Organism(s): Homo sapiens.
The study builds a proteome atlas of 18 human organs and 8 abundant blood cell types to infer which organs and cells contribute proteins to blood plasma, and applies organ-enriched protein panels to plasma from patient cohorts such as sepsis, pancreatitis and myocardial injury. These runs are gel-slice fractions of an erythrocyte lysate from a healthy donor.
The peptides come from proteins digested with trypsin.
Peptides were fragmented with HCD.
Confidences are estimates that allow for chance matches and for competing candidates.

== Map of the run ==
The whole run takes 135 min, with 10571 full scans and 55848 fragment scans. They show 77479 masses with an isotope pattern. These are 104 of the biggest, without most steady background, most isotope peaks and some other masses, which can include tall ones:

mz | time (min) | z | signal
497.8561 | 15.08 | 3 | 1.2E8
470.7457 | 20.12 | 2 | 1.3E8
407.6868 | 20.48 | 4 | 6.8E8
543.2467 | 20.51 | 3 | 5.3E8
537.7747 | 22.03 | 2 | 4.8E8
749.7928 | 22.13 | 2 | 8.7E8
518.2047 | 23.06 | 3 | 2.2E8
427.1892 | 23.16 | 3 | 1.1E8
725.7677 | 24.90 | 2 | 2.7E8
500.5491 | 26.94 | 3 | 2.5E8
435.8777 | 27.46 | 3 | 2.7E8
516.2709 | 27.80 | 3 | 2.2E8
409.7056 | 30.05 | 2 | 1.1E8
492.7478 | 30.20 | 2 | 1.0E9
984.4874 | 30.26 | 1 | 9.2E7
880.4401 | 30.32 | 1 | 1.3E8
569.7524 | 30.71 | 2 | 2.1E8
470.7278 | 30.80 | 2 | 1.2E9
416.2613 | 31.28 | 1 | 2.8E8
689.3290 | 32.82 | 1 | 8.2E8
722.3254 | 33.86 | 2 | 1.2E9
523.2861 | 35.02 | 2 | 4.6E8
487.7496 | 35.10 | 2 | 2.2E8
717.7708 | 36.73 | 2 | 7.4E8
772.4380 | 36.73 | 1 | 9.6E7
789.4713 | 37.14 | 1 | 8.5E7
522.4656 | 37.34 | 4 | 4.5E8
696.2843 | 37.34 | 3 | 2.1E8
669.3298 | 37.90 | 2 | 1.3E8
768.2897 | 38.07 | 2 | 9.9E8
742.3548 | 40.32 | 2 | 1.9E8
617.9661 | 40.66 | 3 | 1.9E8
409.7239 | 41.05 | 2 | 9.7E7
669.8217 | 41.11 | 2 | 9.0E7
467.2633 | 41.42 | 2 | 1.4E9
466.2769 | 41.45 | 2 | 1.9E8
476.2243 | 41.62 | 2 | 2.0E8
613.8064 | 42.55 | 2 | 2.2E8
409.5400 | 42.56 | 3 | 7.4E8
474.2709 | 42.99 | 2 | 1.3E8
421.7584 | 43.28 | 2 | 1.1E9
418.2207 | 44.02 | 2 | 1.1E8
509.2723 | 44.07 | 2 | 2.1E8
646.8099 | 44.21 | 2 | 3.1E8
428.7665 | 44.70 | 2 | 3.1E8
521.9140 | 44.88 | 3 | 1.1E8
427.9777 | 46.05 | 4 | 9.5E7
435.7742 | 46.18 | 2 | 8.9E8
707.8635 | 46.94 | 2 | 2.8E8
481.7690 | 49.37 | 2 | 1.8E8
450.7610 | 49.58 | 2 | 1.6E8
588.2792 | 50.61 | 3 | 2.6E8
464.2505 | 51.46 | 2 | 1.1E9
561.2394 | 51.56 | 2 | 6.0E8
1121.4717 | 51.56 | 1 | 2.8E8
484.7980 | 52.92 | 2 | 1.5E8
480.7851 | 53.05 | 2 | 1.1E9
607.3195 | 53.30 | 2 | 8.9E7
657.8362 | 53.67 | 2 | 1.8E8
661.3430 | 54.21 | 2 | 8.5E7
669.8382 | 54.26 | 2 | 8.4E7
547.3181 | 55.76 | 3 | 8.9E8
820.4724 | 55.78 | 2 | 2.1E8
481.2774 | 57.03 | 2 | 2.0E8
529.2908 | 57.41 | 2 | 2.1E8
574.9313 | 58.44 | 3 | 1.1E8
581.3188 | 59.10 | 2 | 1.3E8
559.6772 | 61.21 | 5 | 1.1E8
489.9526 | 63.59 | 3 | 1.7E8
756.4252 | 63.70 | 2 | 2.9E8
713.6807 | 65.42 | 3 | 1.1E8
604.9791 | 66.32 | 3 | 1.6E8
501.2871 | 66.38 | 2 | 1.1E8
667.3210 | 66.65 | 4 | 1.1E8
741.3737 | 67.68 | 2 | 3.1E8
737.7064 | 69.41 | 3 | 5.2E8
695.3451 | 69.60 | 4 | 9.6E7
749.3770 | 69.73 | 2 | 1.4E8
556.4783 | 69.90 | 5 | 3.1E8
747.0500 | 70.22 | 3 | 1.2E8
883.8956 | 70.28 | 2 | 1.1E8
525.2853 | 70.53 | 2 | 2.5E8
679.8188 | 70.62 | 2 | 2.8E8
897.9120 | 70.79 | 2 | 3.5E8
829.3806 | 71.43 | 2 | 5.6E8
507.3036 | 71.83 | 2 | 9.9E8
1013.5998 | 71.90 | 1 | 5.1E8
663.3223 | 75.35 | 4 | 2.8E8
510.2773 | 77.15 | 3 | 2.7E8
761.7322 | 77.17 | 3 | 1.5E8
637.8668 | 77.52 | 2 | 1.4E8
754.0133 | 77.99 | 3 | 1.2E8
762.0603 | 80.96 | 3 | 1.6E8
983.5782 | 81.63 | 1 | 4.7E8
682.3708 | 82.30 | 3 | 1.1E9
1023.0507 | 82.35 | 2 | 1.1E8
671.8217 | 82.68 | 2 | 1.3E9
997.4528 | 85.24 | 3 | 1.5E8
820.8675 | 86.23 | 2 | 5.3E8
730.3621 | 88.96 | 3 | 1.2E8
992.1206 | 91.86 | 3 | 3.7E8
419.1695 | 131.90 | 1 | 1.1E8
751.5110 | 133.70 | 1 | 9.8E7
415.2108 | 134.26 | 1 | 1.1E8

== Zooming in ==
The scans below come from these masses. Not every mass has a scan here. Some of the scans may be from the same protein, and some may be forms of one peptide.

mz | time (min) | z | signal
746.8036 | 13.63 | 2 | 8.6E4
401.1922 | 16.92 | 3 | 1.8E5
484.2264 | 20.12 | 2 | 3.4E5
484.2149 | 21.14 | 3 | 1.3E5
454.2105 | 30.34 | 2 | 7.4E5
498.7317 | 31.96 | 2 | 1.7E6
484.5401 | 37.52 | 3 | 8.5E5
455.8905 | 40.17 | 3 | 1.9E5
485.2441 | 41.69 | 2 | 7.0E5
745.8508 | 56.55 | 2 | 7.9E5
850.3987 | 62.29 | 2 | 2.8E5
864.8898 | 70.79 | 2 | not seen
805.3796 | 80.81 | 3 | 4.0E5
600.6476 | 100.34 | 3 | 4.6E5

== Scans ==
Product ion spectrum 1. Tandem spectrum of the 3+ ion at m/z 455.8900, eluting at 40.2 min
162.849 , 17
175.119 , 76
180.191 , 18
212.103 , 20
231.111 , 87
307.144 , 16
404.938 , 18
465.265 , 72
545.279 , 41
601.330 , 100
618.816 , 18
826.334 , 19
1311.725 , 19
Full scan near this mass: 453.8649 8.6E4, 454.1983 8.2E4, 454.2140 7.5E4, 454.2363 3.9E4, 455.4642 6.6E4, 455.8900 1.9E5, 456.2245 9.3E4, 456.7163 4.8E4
Proposed sequence: EFC[Carbamidomethyl]ATRPELSR
ID confidence: high, 99%
Other contenders: none close
Source protein: G protein-coupled receptor kinase 6 (GRK6, P43250)
Fragment matches:
162.849 , 17 ?
175.119 , 76 y1
180.191 , 18 ?
212.103 , 20 ?
231.111 , 87 ?
307.144 , 16 ?
404.938 , 18 ?
465.265 , 72 y8 2+
545.279 , 41 y9 2+
601.330 , 100 y5
618.816 , 18 y10 2+
826.334 , 19 ?
1311.725 , 19 ?

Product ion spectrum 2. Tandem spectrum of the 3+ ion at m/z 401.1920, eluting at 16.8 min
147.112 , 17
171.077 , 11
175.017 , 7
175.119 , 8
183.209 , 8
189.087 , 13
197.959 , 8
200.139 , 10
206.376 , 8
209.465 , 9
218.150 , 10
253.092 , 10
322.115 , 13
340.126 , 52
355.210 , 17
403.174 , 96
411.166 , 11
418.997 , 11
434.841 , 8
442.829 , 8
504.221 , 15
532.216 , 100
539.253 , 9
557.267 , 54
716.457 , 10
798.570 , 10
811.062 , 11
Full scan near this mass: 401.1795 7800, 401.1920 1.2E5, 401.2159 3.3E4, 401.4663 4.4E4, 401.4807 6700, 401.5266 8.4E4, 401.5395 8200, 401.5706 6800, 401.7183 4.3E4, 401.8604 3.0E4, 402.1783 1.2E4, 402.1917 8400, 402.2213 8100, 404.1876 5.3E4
Proposed sequence: RMDEISDHAK
ID confidence: high, 99%
Other contenders: none close
Source protein: Eukaryotic translation initiation factor 5 (EIF5, P55010)
Fragment matches:
147.112 , 17 y1
171.077 , 11 ?
175.017 , 7 ?
175.119 , 8 ?
183.209 , 8 ?
189.087 , 13 ?
197.959 , 8 ?
200.139 , 10 y2-H2O
206.376 , 8 ?
209.465 , 9 ?
218.150 , 10 y2
253.092 , 10 internal DH
322.115 , 13 internal SDH-H2O
340.126 , 52 internal SDH
355.210 , 17 y3
403.174 , 96 b3
411.166 , 11 ?
418.997 , 11 ?
434.841 , 8 ?
442.829 , 8 ?
504.221 , 15 a4
532.216 , 100 b4
539.253 , 9 y5-H2O
557.267 , 54 y5
716.457 , 10 ?
798.570 , 10 ?
811.062 , 11 ?

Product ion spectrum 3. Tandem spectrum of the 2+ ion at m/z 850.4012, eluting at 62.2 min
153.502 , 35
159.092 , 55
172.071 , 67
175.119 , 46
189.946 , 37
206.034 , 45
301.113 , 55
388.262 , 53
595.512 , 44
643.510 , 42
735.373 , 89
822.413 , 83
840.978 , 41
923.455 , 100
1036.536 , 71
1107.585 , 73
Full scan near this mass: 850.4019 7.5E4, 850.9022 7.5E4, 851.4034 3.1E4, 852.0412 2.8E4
Proposed sequence: GNEYEALTSPQTSFR
ID confidence: high, 99%
Other contenders: none close
Source protein: Erythroid membrane-associated protein (ERMAP, Q96PL5)
Fragment matches:
153.502 , 35 ?
159.092 , 55 ?
172.071 , 67 b2
175.119 , 46 y1
189.946 , 37 ?
206.034 , 45 ?
301.113 , 55 b3
388.262 , 53 ?
595.512 , 44 ?
643.510 , 42 ?
735.373 , 89 y6
822.413 , 83 y7
840.978 , 41 ?
923.455 , 100 y8
1036.536 , 71 y9
1107.585 , 73 y10

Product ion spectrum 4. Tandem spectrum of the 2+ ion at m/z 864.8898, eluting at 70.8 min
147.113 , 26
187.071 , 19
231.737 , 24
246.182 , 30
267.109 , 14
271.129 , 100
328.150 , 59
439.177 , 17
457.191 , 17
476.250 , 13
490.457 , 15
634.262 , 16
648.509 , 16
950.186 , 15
Proposed sequence: [Formyl]-ELGEYGFHEYTEVK
ID confidence: low, 40%
Other contenders: none close
Source protein: Aldehyde dehydrogenase 1A1 (ALDH1A1, P00352), if the peptide is right
Fragment matches:
147.113 , 26 y1
187.071 , 19 internal GE
231.737 , 24 ?
246.182 , 30 y2
267.109 , 14 internal HE
271.129 , 100 b2
328.150 , 59 b3
439.177 , 17 ?
457.191 , 17 b4
476.250 , 13 ?
490.457 , 15 ?
634.262 , 16 ?
648.509 , 16 ?
950.186 , 15 ?

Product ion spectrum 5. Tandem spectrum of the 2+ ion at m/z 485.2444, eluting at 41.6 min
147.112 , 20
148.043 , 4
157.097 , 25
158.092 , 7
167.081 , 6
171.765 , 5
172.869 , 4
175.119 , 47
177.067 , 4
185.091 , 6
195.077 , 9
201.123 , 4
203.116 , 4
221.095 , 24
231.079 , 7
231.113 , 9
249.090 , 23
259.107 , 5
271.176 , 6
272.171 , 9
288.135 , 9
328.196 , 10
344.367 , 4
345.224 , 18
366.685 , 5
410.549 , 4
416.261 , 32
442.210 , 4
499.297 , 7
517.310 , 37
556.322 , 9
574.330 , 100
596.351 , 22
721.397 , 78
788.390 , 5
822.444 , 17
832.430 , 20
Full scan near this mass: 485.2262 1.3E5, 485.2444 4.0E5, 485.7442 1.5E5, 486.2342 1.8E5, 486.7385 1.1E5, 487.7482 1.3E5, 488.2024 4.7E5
Proposed sequence: M[Oxidation]TFGTAGLR
ID confidence: high, 99%
Other contenders: none close
Source protein: Glucose 1,6-bisphosphate synthase (PGM2L1, Q6PCE3)
Fragment matches:
147.112 , 20 ?
148.043 , 4 ?
157.097 , 25 ?
158.092 , 7 y1-NH3
167.081 , 6 ?
171.765 , 5 ?
172.869 , 4 ?
175.119 , 47 y1
177.067 , 4 ?
185.091 , 6 b2-CH4SO
195.077 , 9 ?
201.123 , 4 ?
203.116 , 4 ?
221.095 , 24 a2
231.079 , 7 b2-H2O
231.113 , 9 ?
249.090 , 23 b2
259.107 , 5 ?
271.176 , 6 y2-NH3
272.171 , 9 ?
288.135 , 9 ?
328.196 , 10 y3-NH3
344.367 , 4 ?
345.224 , 18 y3
366.685 , 5 ?
410.549 , 4 ?
416.261 , 32 y4
442.210 , 4 ?
499.297 , 7 y5-H2O
517.310 , 37 y5
556.322 , 9 y6-H2O
574.330 , 100 y6
596.351 , 22 ?
721.397 , 78 y7
788.390 , 5 ?
822.444 , 17 y8
832.430 , 20 ?

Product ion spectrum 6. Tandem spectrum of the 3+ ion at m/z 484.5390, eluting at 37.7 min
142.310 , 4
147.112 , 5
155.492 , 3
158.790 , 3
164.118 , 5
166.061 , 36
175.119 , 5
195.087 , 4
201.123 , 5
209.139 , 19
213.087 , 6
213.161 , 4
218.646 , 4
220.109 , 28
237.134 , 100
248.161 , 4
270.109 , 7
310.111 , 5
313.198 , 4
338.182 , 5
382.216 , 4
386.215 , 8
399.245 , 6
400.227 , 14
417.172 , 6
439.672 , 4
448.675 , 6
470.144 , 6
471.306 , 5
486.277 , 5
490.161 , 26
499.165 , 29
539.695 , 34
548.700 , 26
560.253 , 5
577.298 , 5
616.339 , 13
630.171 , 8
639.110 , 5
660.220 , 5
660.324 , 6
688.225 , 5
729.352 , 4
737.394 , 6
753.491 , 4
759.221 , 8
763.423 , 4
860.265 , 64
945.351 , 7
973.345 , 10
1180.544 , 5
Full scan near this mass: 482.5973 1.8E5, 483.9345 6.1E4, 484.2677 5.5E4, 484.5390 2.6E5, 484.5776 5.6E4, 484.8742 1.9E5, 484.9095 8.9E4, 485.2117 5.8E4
Proposed sequence: unidentified

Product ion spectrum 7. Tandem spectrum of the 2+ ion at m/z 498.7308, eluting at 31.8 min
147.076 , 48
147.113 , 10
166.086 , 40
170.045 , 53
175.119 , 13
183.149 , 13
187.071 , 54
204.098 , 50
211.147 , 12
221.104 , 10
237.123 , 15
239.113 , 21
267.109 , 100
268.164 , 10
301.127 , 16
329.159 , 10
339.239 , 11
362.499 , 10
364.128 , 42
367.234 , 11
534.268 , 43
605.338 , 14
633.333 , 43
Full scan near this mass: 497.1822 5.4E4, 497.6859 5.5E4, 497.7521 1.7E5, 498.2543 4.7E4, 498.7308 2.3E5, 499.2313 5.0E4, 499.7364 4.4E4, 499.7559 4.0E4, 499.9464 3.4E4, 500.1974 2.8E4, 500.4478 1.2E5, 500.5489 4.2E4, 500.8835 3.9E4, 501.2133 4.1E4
Proposed sequence: HEPIGVC[Carbamidomethyl]GQ
ID confidence: high, 99%
Other contenders: none close
Source protein: Aldehyde dehydrogenase 1A1 (ALDH1A1, P00352) (or a close relative)
Fragment matches:
147.076 , 48 y1
147.113 , 10 ?
166.086 , 40 ?
170.045 , 53 ?
175.119 , 13 ?
183.149 , 13 ?
187.071 , 54 y2-NH3
204.098 , 50 y2
211.147 , 12 ?
221.104 , 10 ?
237.123 , 15 ?
239.113 , 21 a2
267.109 , 100 b2
268.164 , 10 internal PIG
301.127 , 16 ?
329.159 , 10 ?
339.239 , 11 ?
362.499 , 10 ?
364.128 , 42 y3
367.234 , 11 internal PIGV
534.268 , 43 b5
605.338 , 14 a6
633.333 , 43 b6

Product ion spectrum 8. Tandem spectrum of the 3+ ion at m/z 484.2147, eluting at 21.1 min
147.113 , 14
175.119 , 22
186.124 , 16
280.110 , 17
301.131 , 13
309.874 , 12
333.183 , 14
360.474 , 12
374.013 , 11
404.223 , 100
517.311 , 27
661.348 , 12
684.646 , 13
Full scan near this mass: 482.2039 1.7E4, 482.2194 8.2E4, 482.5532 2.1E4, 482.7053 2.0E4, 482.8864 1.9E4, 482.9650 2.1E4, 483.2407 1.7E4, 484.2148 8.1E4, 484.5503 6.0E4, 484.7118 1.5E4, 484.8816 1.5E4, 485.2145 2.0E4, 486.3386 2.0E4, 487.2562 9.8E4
Proposed sequence: YHQGQC[Carbamidomethyl]C[Carbamidomethyl]IAASR
ID confidence: fairly high, 90%
Other contenders: none close
Source protein: Aldehyde dehydrogenase 1A1 (ALDH1A1, P00352)
Fragment matches:
147.113 , 14 ?
175.119 , 22 y1
186.124 , 16 ?
280.110 , 17 ?
301.131 , 13 b2
309.874 , 12 ?
333.183 , 14 y3
360.474 , 12 ?
374.013 , 11 ?
404.223 , 100 y4
517.311 , 27 y5
661.348 , 12 ?
684.646 , 13 ?

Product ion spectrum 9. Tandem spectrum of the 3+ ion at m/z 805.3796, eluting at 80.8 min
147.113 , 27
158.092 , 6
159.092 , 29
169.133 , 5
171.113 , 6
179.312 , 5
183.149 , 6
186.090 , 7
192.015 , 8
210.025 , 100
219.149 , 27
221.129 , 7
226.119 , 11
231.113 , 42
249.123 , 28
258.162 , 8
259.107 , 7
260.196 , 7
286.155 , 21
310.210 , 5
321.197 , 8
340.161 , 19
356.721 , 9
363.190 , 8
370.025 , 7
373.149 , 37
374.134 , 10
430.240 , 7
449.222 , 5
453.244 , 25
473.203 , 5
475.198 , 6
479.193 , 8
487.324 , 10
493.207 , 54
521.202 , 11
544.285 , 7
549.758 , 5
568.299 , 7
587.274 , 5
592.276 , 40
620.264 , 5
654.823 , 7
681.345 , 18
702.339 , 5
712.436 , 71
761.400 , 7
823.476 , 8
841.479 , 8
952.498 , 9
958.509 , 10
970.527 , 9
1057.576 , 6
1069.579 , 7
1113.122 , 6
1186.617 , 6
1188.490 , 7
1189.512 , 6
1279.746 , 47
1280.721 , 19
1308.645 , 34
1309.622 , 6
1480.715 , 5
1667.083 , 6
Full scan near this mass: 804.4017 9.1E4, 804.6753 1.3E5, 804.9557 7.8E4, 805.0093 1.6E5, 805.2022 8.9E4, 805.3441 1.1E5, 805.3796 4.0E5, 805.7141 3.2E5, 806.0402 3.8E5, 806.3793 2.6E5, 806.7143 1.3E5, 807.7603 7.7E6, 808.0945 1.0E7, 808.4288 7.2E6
Proposed sequence: no confident match

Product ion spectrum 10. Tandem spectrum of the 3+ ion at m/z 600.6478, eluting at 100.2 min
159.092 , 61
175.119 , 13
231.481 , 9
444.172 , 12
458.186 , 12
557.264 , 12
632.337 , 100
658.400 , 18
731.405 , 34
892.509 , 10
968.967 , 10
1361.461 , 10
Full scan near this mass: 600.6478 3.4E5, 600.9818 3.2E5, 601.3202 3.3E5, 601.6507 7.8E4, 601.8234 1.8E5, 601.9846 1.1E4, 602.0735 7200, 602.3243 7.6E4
Proposed sequence: VNDDIIVNWVNETLR
ID confidence: fairly high, 90%
Other contenders: none close
Source protein: Plastin-2 (LCP1, P13796)
Fragment matches:
159.092 , 61 Imm-W
175.119 , 13 y1
231.481 , 9 ?
444.172 , 12 b4
458.186 , 12 internal NDDI
557.264 , 12 ?
632.337 , 100 y5
658.400 , 18 ?
731.405 , 34 y6
892.509 , 10 ?
968.967 , 10 ?
1361.461 , 10 ?

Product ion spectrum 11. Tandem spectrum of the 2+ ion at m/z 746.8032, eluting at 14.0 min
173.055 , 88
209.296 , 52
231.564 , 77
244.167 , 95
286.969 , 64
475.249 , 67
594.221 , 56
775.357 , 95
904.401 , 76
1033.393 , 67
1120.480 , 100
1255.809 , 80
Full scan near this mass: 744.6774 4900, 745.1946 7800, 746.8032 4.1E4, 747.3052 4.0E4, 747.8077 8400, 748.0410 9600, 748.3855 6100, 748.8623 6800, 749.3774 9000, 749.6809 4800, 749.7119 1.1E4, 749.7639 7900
Proposed sequence: GDEASEEGQN[Deamidated]GSSPK
ID confidence: fairly high, 90%
Other contenders: none close
Source protein: Alpha-adducin (ADD1, P35611)
Fragment matches:
173.055 , 88 b2
209.296 , 52 ?
231.564 , 77 ?
244.167 , 95 y2
286.969 , 64 ?
475.249 , 67 y5
594.221 , 56 ?
775.357 , 95 y8
904.401 , 76 y9
1033.393 , 67 ?
1120.480 , 100 y11
1255.809 , 80 ?

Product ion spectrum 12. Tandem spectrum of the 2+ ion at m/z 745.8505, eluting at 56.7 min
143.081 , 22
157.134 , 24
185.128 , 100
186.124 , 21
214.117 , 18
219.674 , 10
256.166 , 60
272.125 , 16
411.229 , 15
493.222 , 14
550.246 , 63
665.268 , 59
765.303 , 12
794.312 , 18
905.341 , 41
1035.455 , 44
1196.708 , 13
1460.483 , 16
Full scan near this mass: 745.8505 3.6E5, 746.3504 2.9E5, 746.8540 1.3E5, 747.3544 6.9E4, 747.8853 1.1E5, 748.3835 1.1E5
Proposed sequence: LAAAELQEN[Deamidated]GC[Carbamidomethyl]WK
ID confidence: high, 99%
Other contenders: none close
Source protein: Glucose 1,6-bisphosphate synthase (PGM2L1, Q6PCE3)
Fragment matches:
143.081 , 22 internal AA
157.134 , 24 a2
185.128 , 100 b2
186.124 , 21 ?
214.117 , 18 internal AAA
219.674 , 10 ?
256.166 , 60 b3
272.125 , 16 internal AAE
411.229 , 15 ?
493.222 , 14 y3
550.246 , 63 y4
665.268 , 59 y5
765.303 , 12 ?
794.312 , 18 y6
905.341 , 41 y7-NH3
1035.455 , 44 y8
1196.708 , 13 ?
1460.483 , 16 ?

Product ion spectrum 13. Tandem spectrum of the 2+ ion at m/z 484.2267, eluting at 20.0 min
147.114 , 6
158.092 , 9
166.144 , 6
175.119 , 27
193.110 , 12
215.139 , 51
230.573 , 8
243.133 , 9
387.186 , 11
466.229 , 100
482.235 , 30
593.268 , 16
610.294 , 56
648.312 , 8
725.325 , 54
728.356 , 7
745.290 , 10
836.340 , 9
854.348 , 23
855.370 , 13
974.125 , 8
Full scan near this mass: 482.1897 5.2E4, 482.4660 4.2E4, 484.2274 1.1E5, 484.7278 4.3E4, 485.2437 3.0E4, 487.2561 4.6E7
Proposed sequence: LEDQGSYR
ID confidence: high, 99%
Other contenders: none close
Source protein: Erythroid membrane-associated protein (ERMAP, Q96PL5)
Fragment matches:
147.114 , 6 ?
158.092 , 9 y1-NH3
166.144 , 6 ?
175.119 , 27 y1
193.110 , 12 ?
215.139 , 51 a2
230.573 , 8 ?
243.133 , 9 b2
387.186 , 11 ?
466.229 , 100 ?
482.235 , 30 y4
593.268 , 16 y5-NH3
610.294 , 56 y5
648.312 , 8 ?
725.325 , 54 y6
728.356 , 7 ?
745.290 , 10 ?
836.340 , 9 ?
854.348 , 23 ?
855.370 , 13 ?
974.125 , 8 ?

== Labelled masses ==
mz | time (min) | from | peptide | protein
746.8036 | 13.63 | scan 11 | GDEASEEGQN[Deamidated]GSSPK | ADD1
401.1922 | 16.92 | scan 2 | RMDEISDHAK | EIF5
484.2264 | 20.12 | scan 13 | LEDQGSYR | ERMAP
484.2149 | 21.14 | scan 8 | YHQGQC[Carbamidomethyl]C[Carbamidomethyl]IAASR | ALDH1A1
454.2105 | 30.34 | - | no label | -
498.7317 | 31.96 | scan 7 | HEPIGVC[Carbamidomethyl]GQ | ALDH1A1 (or a close relative)
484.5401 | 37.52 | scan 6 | no label | -
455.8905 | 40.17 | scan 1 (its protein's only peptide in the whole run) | EFC[Carbamidomethyl]ATRPELSR | GRK6 (rests on one peptide)
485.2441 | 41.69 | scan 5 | M[Oxidation]TFGTAGLR | PGM2L1
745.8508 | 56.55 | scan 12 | LAAAELQEN[Deamidated]GC[Carbamidomethyl]WK | PGM2L1
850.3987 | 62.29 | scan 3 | GNEYEALTSPQTSFR | ERMAP
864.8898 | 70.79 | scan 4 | [Formyl]-ELGEYGFHEYTEVK (only a guess) | ALDH1A1, if the peptide is right
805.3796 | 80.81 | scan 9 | no label | -
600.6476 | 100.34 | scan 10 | VNDDIIVNWVNETLR | LCP1

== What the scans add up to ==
- Scans 3 and 13: 2 peptides of Erythroid membrane-associated protein (ERMAP, Q96PL5). These scans cover residues 118-125 and 336-350 of its 475 residues.
- Scans 5 and 12: 2 peptides of Glucose 1,6-bisphosphate synthase (PGM2L1, Q6PCE3). These scans cover residues 65-73 and 338-350 of its 622 residues.
- Scans 7 and 8: 2 peptides of Aldehyde dehydrogenase 1A1 (ALDH1A1, P00352). These scans cover residues 157-165 and 297-308 of its 501 residues. 1 of the peptides could also come from a close relative. Scan 4 may belong here too.